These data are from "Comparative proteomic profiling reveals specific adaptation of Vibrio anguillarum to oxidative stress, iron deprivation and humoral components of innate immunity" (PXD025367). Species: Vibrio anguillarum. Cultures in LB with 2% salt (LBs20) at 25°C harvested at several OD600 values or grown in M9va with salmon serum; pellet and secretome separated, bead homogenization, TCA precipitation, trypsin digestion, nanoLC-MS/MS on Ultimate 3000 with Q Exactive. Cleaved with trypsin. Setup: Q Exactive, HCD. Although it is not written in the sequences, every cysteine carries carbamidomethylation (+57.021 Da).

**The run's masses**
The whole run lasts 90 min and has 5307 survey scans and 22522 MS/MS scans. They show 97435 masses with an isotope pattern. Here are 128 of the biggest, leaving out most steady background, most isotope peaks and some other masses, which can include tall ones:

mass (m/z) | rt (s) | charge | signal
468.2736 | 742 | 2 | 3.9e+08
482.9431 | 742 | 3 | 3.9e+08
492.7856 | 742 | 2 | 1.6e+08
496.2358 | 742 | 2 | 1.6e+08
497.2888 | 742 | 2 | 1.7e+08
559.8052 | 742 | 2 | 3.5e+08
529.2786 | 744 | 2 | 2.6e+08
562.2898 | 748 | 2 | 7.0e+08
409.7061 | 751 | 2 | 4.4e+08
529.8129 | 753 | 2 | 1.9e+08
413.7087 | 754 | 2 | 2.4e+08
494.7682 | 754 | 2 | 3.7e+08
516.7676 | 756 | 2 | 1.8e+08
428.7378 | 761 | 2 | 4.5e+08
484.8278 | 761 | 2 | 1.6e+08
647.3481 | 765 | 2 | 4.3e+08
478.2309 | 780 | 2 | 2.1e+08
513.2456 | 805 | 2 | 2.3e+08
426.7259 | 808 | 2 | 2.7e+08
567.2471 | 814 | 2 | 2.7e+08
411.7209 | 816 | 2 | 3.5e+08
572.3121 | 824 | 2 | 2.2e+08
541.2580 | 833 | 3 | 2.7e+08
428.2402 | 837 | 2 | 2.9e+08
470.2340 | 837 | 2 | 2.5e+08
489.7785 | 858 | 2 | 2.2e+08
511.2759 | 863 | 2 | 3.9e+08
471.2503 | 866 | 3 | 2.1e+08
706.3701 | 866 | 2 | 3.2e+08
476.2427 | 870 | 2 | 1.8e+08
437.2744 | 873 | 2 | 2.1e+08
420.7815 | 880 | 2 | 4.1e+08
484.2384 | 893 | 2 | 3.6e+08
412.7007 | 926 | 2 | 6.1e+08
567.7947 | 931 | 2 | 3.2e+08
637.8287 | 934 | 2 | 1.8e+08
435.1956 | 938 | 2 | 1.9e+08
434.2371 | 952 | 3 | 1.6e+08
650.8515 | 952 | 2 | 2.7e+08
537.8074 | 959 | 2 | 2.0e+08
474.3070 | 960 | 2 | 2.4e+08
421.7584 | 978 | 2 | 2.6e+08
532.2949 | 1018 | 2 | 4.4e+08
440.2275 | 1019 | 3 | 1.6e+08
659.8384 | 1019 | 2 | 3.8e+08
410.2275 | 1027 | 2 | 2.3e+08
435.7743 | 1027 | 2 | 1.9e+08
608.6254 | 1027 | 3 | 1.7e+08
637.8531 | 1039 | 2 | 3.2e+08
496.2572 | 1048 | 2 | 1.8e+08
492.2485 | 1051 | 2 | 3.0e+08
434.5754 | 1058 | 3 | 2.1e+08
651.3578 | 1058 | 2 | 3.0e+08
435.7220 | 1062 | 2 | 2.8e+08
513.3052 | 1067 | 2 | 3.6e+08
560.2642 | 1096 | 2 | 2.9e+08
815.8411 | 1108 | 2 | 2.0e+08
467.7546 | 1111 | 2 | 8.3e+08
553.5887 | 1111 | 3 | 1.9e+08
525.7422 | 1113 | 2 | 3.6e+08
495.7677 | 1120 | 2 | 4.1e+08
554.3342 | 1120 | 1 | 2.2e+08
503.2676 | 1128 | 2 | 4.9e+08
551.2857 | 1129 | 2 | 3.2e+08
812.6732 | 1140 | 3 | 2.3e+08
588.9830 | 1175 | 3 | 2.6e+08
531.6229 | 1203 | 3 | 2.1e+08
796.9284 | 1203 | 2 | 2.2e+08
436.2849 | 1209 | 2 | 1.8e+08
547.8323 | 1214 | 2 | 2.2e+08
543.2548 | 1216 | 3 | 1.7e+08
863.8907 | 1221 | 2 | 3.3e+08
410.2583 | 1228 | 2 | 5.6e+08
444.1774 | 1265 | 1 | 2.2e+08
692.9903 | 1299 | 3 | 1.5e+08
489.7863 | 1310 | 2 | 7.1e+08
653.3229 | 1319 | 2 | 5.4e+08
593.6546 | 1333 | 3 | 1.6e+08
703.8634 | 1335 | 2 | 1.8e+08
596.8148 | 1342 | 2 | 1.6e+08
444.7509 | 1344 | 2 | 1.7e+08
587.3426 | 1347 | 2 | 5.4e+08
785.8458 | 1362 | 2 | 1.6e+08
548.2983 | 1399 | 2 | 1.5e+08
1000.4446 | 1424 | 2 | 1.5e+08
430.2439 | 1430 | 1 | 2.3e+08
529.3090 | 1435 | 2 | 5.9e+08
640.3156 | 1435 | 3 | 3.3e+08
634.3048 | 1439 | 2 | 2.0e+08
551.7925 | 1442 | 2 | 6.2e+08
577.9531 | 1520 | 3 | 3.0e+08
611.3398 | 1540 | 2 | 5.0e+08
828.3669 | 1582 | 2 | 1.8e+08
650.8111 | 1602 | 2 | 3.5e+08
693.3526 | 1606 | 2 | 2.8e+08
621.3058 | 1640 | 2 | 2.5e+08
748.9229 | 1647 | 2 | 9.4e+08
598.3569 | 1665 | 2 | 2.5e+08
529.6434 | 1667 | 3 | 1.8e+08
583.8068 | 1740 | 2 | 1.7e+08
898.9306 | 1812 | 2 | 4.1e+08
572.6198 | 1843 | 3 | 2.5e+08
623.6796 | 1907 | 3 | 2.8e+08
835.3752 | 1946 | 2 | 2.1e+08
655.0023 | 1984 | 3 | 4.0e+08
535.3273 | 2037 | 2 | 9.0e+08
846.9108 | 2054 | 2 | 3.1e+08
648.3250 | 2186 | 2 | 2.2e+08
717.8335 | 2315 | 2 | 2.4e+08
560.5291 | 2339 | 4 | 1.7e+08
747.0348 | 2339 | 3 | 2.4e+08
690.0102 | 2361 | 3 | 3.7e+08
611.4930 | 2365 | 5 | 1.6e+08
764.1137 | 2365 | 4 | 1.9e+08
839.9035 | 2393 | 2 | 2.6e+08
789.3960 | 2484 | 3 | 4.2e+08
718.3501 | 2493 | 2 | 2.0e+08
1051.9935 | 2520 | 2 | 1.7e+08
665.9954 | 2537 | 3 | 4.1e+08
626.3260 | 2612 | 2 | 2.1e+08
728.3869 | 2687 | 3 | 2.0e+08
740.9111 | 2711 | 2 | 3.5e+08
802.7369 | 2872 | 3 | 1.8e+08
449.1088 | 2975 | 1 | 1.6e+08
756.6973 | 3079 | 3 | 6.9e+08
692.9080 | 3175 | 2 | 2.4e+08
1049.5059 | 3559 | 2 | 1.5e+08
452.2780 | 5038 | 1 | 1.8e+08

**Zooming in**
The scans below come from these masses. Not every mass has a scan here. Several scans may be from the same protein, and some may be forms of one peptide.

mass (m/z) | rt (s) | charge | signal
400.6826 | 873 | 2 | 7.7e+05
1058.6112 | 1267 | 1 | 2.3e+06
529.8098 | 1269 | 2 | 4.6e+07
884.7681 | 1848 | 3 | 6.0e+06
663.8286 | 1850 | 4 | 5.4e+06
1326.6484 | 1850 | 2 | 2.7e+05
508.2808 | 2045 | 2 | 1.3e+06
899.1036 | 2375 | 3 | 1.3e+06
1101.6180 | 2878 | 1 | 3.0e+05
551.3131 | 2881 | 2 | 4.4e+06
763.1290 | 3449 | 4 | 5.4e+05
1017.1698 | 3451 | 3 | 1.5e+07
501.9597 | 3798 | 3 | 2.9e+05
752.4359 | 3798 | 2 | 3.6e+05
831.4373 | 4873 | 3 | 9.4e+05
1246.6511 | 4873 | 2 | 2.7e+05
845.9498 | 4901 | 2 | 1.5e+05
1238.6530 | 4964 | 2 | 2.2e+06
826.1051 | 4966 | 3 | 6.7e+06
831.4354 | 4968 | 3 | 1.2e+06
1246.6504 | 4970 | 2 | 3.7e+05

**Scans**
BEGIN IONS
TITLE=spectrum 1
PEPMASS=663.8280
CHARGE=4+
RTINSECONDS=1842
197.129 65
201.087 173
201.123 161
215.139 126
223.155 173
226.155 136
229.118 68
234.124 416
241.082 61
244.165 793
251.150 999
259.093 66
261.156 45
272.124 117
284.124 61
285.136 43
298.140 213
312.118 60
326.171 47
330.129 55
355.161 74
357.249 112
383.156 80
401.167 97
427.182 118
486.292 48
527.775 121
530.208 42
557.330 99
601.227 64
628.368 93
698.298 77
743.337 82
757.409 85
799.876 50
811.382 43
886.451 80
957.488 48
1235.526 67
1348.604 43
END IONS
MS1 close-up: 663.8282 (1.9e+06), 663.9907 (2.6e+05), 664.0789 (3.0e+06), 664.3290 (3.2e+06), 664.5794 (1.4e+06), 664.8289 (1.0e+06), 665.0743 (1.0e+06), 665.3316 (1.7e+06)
Fragment matches: [(251.150, "b2"), (244.165, "y2"), (298.140, "internal-PAE"), (201.087, "internal-EA"), (223.155, "a2"), (201.123, "internal-DL-28"), (226.155, "y2-18"), (527.775, "y10(2+)"), (427.182, "internal-PAEE"), (272.124, "internal-EAA"), (357.249, "y3"), (557.330, "y5"), (401.167, "internal-AEEA"), (628.368, "y6"), (757.409, "y7"), (743.337, "b13(2+)"), (886.451, "y8"), (355.161, "internal-PGEA"), (229.118, "internal-DL"), (259.093, "internal-EE"), (601.227, "internal-PGEAMD"), (241.082, "internal-EE-18"), (284.124, "internal-PGE"), (312.118, "internal-AEE-18"), (330.129, "internal-AEE"), (799.876, "b14(2+)"), (957.488, "y9"), (486.292, "y4"), (326.171, "internal-DLP")]
First choice: IHPGEAMDKDLYDLPAEEAAEIPK
Match confidence: strong
Lower-ranked matches: n/a
From: Glutamine synthetase (EAY07_11775, A0AAW4AY73)

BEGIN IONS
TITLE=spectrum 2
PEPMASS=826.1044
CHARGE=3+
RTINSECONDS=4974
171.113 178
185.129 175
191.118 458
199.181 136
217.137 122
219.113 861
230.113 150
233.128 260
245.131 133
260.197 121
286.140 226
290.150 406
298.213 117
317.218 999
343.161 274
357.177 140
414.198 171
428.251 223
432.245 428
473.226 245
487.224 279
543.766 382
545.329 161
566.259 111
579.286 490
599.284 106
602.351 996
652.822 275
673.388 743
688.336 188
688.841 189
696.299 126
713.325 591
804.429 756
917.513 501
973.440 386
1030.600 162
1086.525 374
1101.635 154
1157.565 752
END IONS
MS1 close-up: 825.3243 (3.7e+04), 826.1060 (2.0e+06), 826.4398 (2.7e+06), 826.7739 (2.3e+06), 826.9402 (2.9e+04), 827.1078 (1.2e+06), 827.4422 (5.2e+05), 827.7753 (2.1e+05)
Fragment matches: [(317.218, "y3"), (602.351, "y6"), (219.113, "internal-AF"), (804.429, "y8"), (1157.565, "b11"), (673.388, "y7"), (713.325, "b7"), (917.513, "y9"), (191.118, "internal-AF-28"), (432.245, "y4"), (290.150, "internal-AFA"), (973.440, "b9"), (1086.525, "b10"), (343.161, "internal-GLDG"), (286.140, "internal-GLD"), (171.113, "internal-GL"), (185.129, "internal-LA"), (1030.600, "y10"), (545.329, "y5"), (1101.635, "y11"), (357.177, "internal-AGLD"), (245.131, "b2"), (696.299, "b7-17"), (217.137, "a2"), (260.197, "y2"), (298.213, "internal-ALL"), (566.259, "internal-PDPAAN"), (599.284, "b6")]
First choice: FPDPAANPYLAFAALLMAGLDGIK
Match confidence: strong
Lower-ranked matches: PFDPAANPYLAFAALLMAGLDGIK (very weak)
Two adjacent residues could be the other way round.
From: Glutamine synthetase (EAY07_11775, A0AAW4AY73)

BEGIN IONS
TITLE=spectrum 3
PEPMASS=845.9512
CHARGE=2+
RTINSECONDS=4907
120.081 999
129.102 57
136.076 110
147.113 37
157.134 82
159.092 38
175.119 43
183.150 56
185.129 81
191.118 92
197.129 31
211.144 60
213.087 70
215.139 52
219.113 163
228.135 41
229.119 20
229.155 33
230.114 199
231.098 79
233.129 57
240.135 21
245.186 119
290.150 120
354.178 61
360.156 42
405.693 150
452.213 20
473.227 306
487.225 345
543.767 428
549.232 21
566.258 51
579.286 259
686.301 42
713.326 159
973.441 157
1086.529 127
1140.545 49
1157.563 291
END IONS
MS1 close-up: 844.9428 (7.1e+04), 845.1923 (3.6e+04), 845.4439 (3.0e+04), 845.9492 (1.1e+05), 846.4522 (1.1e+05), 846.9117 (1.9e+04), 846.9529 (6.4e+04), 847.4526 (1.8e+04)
Relative to scan 2, this peptide measures about 785.40 Da lighter. Shared peaks include that scan's b7, b9, b10 and b11.
Fragment matches: [(120.081, "immonium F"), (1157.563, "b11"), (713.326, "b7"), (973.441, "b9"), (1086.529, "b10"), (290.150, "internal-AFA"), (245.186, "y2"), (136.076, "immonium Y"), (354.178, "internal-PAAN"), (566.258, "internal-PDPAAN"), (1140.545, "b11-17"), (360.156, "b3"), (240.135, "internal-PAA"), (452.213, "internal-PDPAA")]
First choice: FPDPAANPYLAFAALL
Match confidence: strong
Lower-ranked matches: n/a
From: Glutamine synthetase (EAY07_11775, A0AAW4AY73)

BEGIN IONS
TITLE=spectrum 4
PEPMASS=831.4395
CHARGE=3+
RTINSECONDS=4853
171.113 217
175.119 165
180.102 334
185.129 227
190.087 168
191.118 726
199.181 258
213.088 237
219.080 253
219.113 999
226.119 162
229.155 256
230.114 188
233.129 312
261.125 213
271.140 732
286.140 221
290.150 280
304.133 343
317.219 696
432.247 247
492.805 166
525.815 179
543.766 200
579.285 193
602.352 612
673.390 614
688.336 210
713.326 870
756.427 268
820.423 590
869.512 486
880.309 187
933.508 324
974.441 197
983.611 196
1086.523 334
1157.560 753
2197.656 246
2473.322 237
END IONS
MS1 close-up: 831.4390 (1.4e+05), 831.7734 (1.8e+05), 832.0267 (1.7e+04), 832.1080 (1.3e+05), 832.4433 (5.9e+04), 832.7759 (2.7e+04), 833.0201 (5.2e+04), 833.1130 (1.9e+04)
Relative to scan 2, this peptide measures about 16.01 Da heavier. The peaks in common include that scan's b7, b10, b11, y3, y4, y6 and y7. Moved by the same mass: that scan's y8 to 820.423, y9 to 933.508.
Fragment matches: [(713.326, "b7"), (1157.560, "b11"), (317.219, "y3"), (673.390, "y7"), (602.352, "y6"), (820.423, "y8"), (869.512, "y9-64"), (1086.523, "b10"), (933.508, "y9"), (290.150, "internal-AFA"), (756.427, "y8-64"), (432.247, "y4"), (286.140, "internal-GLD")]
First choice: FPDPAANPYLAFAALLM[Oxidation]AGLDGIK
Match confidence: strong
Lower-ranked matches: n/a
From: Glutamine synthetase (EAY07_11775, A0AAW4AY73)

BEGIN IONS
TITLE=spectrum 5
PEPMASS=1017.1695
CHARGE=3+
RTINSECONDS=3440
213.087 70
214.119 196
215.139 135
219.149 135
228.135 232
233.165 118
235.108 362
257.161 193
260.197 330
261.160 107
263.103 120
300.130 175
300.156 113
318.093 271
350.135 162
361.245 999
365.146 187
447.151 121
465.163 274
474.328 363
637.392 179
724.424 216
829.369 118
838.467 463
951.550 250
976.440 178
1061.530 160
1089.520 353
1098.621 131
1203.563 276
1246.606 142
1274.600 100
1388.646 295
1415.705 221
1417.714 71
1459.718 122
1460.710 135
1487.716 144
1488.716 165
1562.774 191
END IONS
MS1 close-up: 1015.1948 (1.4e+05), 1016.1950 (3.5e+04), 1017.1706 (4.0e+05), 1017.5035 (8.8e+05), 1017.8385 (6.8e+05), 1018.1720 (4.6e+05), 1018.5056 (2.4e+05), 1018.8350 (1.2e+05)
Fragment matches: [(361.245, "y3"), (838.467, "y7"), (474.328, "y4"), (235.108, "internal-FS"), (1089.520, "b9"), (260.197, "y2"), (1388.646, "b13"), (1203.563, "b10"), (465.163, "internal-FSDD"), (318.093, "internal-SDD"), (951.550, "y8"), (228.135, "internal-LN"), (1415.705, "y12"), (724.424, "y6"), (214.119, "internal-GGV"), (1562.774, "y13"), (365.146, "internal-NSY"), (637.392, "y5"), (976.440, "b8"), (300.130, "internal-NAGG"), (1488.716, "b14 13C"), (350.135, "internal-FSD"), (1061.530, "a9"), (1487.716, "b14"), (1246.606, "a11"), (215.139, "internal-IT"), (1460.710, "a14 13C"), (1098.621, "y9"), (1459.718, "a14"), (263.103, "internal-DF"), (233.165, "internal-FL-28"), (829.369, "b7"), (300.156, "b3"), (261.160, "internal-FL"), (1274.600, "b11")]
First choice: ALDEDREFLNAGGVFSDDFINSYITLK
Match confidence: very strong
Lower-ranked matches: n/a
From: Glutamine synthetase (EAY07_11775, A0AAW4AY73)

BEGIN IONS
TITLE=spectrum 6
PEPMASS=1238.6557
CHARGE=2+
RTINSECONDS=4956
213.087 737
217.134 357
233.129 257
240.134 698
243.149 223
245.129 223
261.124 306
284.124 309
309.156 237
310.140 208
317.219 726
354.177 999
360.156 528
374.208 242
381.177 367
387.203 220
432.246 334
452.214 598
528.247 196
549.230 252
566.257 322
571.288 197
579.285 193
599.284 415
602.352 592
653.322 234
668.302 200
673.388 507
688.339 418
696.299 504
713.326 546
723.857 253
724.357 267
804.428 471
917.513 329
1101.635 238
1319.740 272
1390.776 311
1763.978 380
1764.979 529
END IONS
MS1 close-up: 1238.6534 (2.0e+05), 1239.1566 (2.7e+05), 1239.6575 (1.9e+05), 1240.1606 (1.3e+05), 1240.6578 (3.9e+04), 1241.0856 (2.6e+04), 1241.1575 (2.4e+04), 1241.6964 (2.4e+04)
Same neutral mass as scan 2, in a different charge state and at about the same time. Recurring here: scan 2's b7, y3, y4, y6, y7, y8, y9 and y11.
Fragment matches: [(354.177, "internal-PAAN"), (213.087, "internal-PD"), (317.219, "y3"), (240.134, "internal-PAA"), (452.214, "internal-PDPAA"), (602.352, "y6"), (713.326, "b7"), (1764.979, "y17 13C"), (360.156, "b3"), (673.388, "y7"), (696.299, "b7-17"), (804.428, "y8"), (599.284, "b6"), (1763.978, "y17"), (381.177, "internal-PDPA"), (217.134, "a2"), (432.246, "y4"), (917.513, "y9"), (566.257, "internal-PDPAAN"), (1390.776, "y14"), (284.124, "internal-DPA"), (261.124, "internal-PY"), (1319.740, "y13"), (233.129, "internal-PY-28"), (374.208, "internal-PYL"), (1101.635, "y11"), (245.129, "b2"), (310.140, "internal-PDP"), (571.288, "a6"), (528.247, "b5")]
First choice: FPDPAANPYLAFAALLMAGLDGIK
Match confidence: very strong
Lower-ranked matches: n/a
From: Glutamine synthetase (EAY07_11775, A0AAW4AY73)

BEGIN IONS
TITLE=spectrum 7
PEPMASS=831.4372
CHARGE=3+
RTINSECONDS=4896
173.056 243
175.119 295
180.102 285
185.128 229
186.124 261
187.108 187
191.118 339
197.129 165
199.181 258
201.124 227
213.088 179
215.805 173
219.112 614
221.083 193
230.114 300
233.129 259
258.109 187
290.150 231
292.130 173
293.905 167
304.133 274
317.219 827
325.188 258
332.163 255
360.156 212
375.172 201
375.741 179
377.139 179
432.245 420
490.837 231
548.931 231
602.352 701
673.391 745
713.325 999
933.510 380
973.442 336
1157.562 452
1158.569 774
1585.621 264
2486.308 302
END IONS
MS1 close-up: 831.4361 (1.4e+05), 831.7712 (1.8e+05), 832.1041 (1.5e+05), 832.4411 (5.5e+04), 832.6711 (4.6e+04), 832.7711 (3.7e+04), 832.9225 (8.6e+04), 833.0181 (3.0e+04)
The same precursor as scan 4. Shared peaks include that scan's b7, b11, y3, y4, y6, y7 and y9.
Fragment matches: [(713.325, "b7"), (317.219, "y3"), (673.391, "y7"), (602.352, "y6"), (219.112, "internal-AF"), (1157.562, "b11"), (432.245, "y4"), (933.510, "y9"), (191.118, "internal-AF-28"), (973.442, "b9"), (332.163, "a3"), (173.056, "internal-DG"), (290.150, "internal-AFA"), (185.128, "internal-LA"), (360.156, "b3"), (213.088, "internal-PD")]
First choice: FPDPAANPYLAFAALLM[Oxidation]AGLDGIK
Match confidence: strong
Lower-ranked matches: n/a
From: Glutamine synthetase (EAY07_11775, A0AAW4AY73)

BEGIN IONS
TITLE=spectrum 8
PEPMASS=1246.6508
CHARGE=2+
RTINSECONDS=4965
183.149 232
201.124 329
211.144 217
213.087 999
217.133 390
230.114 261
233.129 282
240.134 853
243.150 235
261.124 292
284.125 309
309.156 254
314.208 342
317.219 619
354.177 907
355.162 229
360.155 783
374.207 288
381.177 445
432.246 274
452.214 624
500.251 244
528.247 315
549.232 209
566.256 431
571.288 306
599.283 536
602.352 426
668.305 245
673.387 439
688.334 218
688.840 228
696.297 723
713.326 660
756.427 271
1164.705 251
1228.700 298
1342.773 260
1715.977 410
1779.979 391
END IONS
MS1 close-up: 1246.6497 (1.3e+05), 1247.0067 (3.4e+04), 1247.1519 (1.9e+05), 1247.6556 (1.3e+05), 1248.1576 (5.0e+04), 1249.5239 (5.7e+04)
Same neutral mass as scan 7, in a different charge state. Shared peaks include that scan's b3, b7, y3, y4, y6 and y7.
Fragment matches: [(354.177, "internal-PAAN"), (240.134, "internal-PAA"), (360.155, "b3"), (696.297, "b7-17"), (713.326, "b7"), (452.214, "internal-PDPAA"), (317.219, "y3"), (599.283, "b6"), (381.177, "internal-PDPA"), (673.387, "y7"), (566.256, "internal-PDPAAN"), (602.352, "y6"), (1715.977, "y17-64"), (1779.979, "y17"), (217.133, "a2"), (528.247, "b5"), (284.125, "internal-DPA"), (571.288, "a6"), (374.207, "internal-PYL"), (432.246, "y4"), (756.427, "y8-64"), (1342.773, "y14-64"), (500.251, "a5"), (355.162, "internal-DPAA")]
First choice: FPDPAANPYLAFAALLM[Oxidation]AGLDGIK
Match confidence: strong
Lower-ranked matches: n/a
From: Glutamine synthetase (EAY07_11775, A0AAW4AY73)

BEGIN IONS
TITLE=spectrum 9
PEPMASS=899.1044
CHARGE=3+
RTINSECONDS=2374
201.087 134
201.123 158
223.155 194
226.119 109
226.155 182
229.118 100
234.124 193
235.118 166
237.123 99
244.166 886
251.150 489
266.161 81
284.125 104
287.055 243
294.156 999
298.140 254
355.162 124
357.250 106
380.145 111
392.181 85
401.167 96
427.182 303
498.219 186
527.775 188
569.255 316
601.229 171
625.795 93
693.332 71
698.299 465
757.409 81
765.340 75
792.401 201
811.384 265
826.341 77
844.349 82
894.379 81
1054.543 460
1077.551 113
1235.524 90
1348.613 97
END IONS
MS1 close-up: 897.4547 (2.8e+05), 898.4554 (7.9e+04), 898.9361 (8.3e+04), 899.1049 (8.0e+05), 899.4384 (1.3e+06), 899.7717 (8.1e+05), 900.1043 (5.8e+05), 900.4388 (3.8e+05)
Fragment matches: no assignments
First choice: none found

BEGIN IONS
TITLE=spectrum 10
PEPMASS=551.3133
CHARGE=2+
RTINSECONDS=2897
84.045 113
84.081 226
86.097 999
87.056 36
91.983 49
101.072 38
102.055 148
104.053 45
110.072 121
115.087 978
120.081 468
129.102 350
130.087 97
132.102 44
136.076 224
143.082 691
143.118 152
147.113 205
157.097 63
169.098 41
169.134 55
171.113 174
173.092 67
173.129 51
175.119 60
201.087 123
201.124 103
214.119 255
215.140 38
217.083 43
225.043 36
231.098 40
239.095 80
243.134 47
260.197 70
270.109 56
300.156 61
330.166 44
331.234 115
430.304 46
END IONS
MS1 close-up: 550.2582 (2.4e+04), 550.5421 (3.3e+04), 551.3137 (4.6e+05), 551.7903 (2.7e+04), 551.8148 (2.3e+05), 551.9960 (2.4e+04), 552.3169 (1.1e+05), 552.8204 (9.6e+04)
Fragment matches: [(86.097, "immonium L/I"), (115.087, "a1"), (143.082, "b1"), (129.102, "y1-18"), (214.119, "b2"), (84.081, "immonium K-17"), (147.113, "y1"), (171.113, "internal-VA"), (143.118, "internal-VA-28"), (102.055, "immonium E"), (201.087, "internal-AE"), (331.234, "y3"), (84.045, "immonium E-18"), (201.124, "internal-SL"), (130.087, "y1-17"), (260.197, "y2"), (173.092, "internal-AE-28"), (300.156, "internal-EVA"), (173.129, "internal-SL-28"), (243.134, "internal-LE"), (430.304, "y4"), (330.166, "internal-ESL"), (217.083, "internal-ES"), (215.140, "internal-LE-28")]
First choice: [Carbamyl]-VAESLEVALK
Match confidence: moderate
Lower-ranked matches: n/a
From: Glutamine synthetase (EAY07_11775, A0AAW4AY73), if the peptide is right

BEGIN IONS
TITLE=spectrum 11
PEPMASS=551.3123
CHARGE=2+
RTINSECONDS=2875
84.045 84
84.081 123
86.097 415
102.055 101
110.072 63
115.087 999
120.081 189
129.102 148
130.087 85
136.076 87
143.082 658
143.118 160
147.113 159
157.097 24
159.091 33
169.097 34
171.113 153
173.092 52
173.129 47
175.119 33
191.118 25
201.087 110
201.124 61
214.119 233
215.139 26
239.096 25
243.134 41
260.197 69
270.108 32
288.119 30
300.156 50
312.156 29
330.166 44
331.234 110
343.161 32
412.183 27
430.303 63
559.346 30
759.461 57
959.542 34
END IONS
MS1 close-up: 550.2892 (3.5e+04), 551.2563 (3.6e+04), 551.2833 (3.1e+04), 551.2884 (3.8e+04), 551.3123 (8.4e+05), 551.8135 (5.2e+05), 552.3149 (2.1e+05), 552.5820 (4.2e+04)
Fragment matches: [(115.087, "a1"), (143.082, "b1"), (86.097, "immonium L/I"), (214.119, "b2"), (143.118, "internal-VA-28"), (147.113, "y1"), (171.113, "internal-VA"), (129.102, "y1-18"), (84.081, "immonium K-17"), (331.234, "y3"), (201.087, "internal-AE"), (102.055, "immonium E"), (130.087, "y1-17"), (84.045, "immonium E-18"), (260.197, "y2"), (430.303, "y4"), (201.124, "internal-SL"), (759.461, "y7"), (173.092, "internal-AE-28"), (300.156, "internal-EVA"), (173.129, "internal-SL-28"), (330.166, "internal-ESL"), (243.134, "internal-LE"), (959.542, "y9"), (270.108, "internal-AES-18"), (343.161, "b3"), (559.346, "y5"), (288.119, "internal-AES"), (312.156, "internal-ESL-18"), (412.183, "b4-18"), (215.139, "internal-LE-28")]
First choice: [Carbamyl]-VAESLEVALK
Match confidence: strong
Lower-ranked matches: n/a
From: Glutamine synthetase (EAY07_11775, A0AAW4AY73)

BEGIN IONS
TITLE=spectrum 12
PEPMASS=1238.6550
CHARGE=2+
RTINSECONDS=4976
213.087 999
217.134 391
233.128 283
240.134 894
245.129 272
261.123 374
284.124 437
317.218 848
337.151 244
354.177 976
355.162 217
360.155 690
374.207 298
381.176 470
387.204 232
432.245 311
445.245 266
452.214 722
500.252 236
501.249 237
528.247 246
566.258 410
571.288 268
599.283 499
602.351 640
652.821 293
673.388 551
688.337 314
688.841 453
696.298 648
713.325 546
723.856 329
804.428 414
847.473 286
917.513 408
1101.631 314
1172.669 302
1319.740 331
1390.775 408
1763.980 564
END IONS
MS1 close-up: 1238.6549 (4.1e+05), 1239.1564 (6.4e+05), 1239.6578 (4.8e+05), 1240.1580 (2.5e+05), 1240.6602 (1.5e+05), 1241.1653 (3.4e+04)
Same precursor as scan 6 and at about the same time. The peaks in common include that scan's y6, y7, y8, y9, y11, y13, y14 and y17.
Fragment matches: [(213.087, "internal-PD"), (354.177, "internal-PAAN"), (240.134, "internal-PAA"), (317.218, "y3"), (452.214, "internal-PDPAA"), (360.155, "b3"), (696.298, "b7-17"), (602.351, "y6"), (1763.980, "y17"), (673.388, "y7"), (713.325, "b7"), (599.283, "b6"), (381.176, "internal-PDPA"), (284.124, "internal-DPA"), (804.428, "y8"), (566.258, "internal-PDPAAN"), (917.513, "y9"), (1390.775, "y14"), (217.134, "a2"), (261.123, "internal-PY"), (1319.740, "y13"), (1101.631, "y11"), (432.245, "y4"), (1172.669, "y12"), (374.207, "internal-PYL"), (233.128, "internal-PY-28"), (245.129, "b2"), (571.288, "a6"), (445.245, "internal-PYLA"), (528.247, "b5"), (500.252, "a5"), (355.162, "internal-DPAA")]
First choice: FPDPAANPYLAFAALLMAGLDGIK
Match confidence: very strong
Lower-ranked matches: n/a
From: Glutamine synthetase (EAY07_11775, A0AAW4AY73)

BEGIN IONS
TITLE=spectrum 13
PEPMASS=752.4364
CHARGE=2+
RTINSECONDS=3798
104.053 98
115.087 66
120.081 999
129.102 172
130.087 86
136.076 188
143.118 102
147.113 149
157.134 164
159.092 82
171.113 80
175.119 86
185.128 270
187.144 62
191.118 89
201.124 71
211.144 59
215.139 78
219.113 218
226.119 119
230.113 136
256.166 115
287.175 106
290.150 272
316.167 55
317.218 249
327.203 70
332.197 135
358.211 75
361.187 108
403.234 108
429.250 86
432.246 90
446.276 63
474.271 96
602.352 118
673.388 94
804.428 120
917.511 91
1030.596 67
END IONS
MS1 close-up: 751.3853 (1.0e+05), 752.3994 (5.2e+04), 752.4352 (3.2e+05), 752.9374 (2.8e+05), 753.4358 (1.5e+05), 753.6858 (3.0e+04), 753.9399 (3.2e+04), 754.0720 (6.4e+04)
Compared with scan 2, the neutral mass is about 972.43 Da lighter. The peaks in common include that scan's y3, y4, y6, y7, y8, y9 and y10. Moved by the same mass: that scan's b11 to 185.128 (b2 here).
Fragment matches: [(120.081, "immonium F"), (290.150, "internal-AFA"), (185.128, "b2"), (317.218, "y3"), (219.113, "internal-AF"), (129.102, "y1-18"), (157.134, "a2"), (147.113, "y1"), (332.197, "b3"), (804.428, "y8"), (602.352, "y6"), (256.166, "internal-AAL"), (361.187, "internal-AFAA"), (403.234, "b4"), (143.118, "internal-GL-28"), (104.053, "immonium M"), (474.271, "b5"), (673.388, "y7"), (917.511, "y9"), (432.246, "y4"), (191.118, "internal-AF-28"), (130.087, "y1-17"), (171.113, "internal-GL"), (1030.596, "y10"), (446.276, "a5"), (316.167, "internal-LMA")]
First choice: LAFAALLMAGLDGIK
Match confidence: very strong
Lower-ranked matches: n/a
From: Glutamine synthetase (EAY07_11775, A0AAW4AY73)

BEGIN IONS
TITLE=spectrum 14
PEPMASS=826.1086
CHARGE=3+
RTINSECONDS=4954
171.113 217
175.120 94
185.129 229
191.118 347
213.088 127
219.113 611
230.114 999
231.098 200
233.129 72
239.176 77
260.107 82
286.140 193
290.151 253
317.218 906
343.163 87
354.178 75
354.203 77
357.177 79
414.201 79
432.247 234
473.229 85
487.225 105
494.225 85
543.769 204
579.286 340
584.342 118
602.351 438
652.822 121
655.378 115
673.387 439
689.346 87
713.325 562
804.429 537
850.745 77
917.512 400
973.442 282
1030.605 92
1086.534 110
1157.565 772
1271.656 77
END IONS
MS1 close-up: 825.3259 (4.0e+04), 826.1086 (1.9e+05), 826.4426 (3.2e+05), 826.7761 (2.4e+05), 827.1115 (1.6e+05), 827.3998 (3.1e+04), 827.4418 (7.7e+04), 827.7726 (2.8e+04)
The same neutral mass as scan 6, at another charge and at about the same time. The peaks in common include scan 6's b7, y3, y4, y6, y7, y8 and y9.
Fragment matches: [(317.218, "y3"), (1157.565, "b11"), (219.113, "internal-AF"), (713.325, "b7"), (804.429, "y8"), (673.387, "y7"), (602.351, "y6"), (917.512, "y9"), (191.118, "internal-AF-28"), (973.442, "b9"), (290.151, "internal-AFA"), (432.247, "y4"), (185.129, "internal-LA"), (171.113, "internal-GL"), (286.140, "internal-GLD"), (213.088, "internal-PD"), (584.342, "y6-18"), (655.378, "y7-18"), (1086.534, "b10"), (1030.605, "y10"), (343.163, "internal-GLDG"), (260.107, "internal-MAG"), (357.177, "internal-AGLD"), (354.178, "internal-PAAN")]
First choice: FPDPAANPYLAFAALLMAGLDGIK
Match confidence: strong
Lower-ranked matches: n/a
From: Glutamine synthetase (EAY07_11775, A0AAW4AY73)

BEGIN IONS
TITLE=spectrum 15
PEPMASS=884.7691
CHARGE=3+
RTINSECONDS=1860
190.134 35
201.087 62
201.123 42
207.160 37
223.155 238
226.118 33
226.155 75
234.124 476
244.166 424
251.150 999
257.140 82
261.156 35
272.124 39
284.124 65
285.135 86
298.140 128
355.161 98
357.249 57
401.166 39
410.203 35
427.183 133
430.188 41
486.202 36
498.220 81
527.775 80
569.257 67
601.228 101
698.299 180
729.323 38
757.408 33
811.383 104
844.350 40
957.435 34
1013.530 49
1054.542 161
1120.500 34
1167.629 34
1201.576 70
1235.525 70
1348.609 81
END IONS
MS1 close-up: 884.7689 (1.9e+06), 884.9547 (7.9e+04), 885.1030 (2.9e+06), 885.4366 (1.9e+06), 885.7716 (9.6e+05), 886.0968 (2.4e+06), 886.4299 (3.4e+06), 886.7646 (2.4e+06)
Same neutral mass as scan 1, at another charge and at about the same time. Shared peaks include scan 1's b2, y2, y3, y7 and y10(2+).
Fragment matches: [(251.150, "b2"), (244.166, "y2"), (223.155, "a2"), (1054.542, "y10"), (427.183, "internal-PAEE"), (298.140, "internal-PAE"), (601.228, "internal-PGEAMD"), (355.161, "internal-PGEA"), (498.220, "internal-PAEEA"), (527.775, "y10(2+)"), (226.155, "y2-18"), (1201.576, "y22(2+)"), (569.257, "internal-PAEEAA"), (284.124, "internal-PGE"), (201.087, "internal-EA"), (357.249, "y3"), (401.166, "internal-AEEA"), (272.124, "internal-EAA"), (486.202, "internal-PGEAM"), (1167.629, "y11"), (757.408, "y7")]
First choice: IHPGEAMDKDLYDLPAEEAAEIPK
Match confidence: strong
Lower-ranked matches: n/a
From: Glutamine synthetase (EAY07_11775, A0AAW4AY73)

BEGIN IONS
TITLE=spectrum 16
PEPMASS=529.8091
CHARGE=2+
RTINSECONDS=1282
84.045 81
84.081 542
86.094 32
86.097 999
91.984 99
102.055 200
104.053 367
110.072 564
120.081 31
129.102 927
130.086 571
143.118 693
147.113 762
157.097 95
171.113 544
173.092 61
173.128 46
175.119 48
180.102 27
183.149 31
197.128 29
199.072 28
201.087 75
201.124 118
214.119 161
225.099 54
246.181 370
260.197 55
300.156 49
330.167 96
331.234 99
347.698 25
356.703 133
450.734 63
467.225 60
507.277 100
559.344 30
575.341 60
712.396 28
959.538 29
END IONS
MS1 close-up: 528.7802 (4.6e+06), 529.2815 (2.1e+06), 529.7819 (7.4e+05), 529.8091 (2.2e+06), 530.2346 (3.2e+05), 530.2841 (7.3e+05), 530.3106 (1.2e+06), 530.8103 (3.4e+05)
Against scan 11, this peptide measures about 43.01 Da lighter. The peaks in common include that scan's y1, y2, y3, y5 and y9. Moved by the same mass: scan 11's b2 to 171.113, b3 to 300.156.
Fragment matches: [(86.097, "immonium L/I"), (129.102, "y1-18"), (147.113, "y1"), (143.118, "a2"), (130.086, "y1-17"), (171.113, "b2"), (84.081, "immonium K-17"), (102.055, "immonium E"), (201.124, "internal-SL"), (331.234, "y3"), (330.167, "internal-ESL"), (84.045, "immonium E-18"), (201.087, "internal-AE"), (173.092, "internal-AE-28"), (260.197, "y2"), (300.156, "b3"), (173.128, "internal-SL-28"), (559.344, "y5"), (959.538, "y9")]
First choice: VAESLEVALK
Match confidence: very strong
Lower-ranked matches: n/a
From: Glutamine synthetase (EAY07_11775, A0AAW4AY73)

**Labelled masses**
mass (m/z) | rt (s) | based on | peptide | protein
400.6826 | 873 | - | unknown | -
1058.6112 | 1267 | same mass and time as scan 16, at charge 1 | VAESLEVALK | Glutamine synthetase (A0AAW4AY73)
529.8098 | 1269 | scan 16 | VAESLEVALK | Glutamine synthetase (A0AAW4AY73)
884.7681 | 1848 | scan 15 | IHPGEAMDKDLYDLPAEEAAEIPK | Glutamine synthetase (A0AAW4AY73)
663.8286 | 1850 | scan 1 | IHPGEAMDKDLYDLPAEEAAEIPK | Glutamine synthetase (A0AAW4AY73)
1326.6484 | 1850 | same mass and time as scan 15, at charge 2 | IHPGEAMDKDLYDLPAEEAAEIPK | Glutamine synthetase (A0AAW4AY73)
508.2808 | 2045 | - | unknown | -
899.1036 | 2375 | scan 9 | unknown | -
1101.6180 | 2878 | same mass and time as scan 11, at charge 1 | [Carbamyl]-VAESLEVALK | Glutamine synthetase (A0AAW4AY73)
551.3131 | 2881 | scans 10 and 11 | [Carbamyl]-VAESLEVALK | Glutamine synthetase (A0AAW4AY73)
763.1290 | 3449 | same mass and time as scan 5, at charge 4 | ALDEDREFLNAGGVFSDDFINSYITLK | Glutamine synthetase (A0AAW4AY73)
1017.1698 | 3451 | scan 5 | ALDEDREFLNAGGVFSDDFINSYITLK | Glutamine synthetase (A0AAW4AY73)
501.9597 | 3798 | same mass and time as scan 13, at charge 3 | LAFAALLMAGLDGIK | Glutamine synthetase (A0AAW4AY73)
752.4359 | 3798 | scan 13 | LAFAALLMAGLDGIK | Glutamine synthetase (A0AAW4AY73)
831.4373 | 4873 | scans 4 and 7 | FPDPAANPYLAFAALLM[Oxidation]AGLDGIK | Glutamine synthetase (A0AAW4AY73)
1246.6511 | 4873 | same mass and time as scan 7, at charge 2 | FPDPAANPYLAFAALLM[Oxidation]AGLDGIK | Glutamine synthetase (A0AAW4AY73)
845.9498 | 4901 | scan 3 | FPDPAANPYLAFAALL | Glutamine synthetase (A0AAW4AY73)
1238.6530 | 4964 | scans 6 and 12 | FPDPAANPYLAFAALLMAGLDGIK | Glutamine synthetase (A0AAW4AY73)
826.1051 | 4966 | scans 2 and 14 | FPDPAANPYLAFAALLMAGLDGIK | Glutamine synthetase (A0AAW4AY73)
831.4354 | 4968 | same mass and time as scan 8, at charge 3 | FPDPAANPYLAFAALLM[Oxidation]AGLDGIK | Glutamine synthetase (A0AAW4AY73)
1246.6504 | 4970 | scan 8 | FPDPAANPYLAFAALLM[Oxidation]AGLDGIK | Glutamine synthetase (A0AAW4AY73)

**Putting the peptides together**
- Scans 1, 2, 3, 4, 5, 6, 7, 8, 11, 12, 13, 14, 15 and 16: 6 peptides of Glutamine synthetase (EAY07_11775, A0AAW4AY73). These scans cover residues 361-384 and 387-447 of its 469 residues. Scan 10 may belong here too.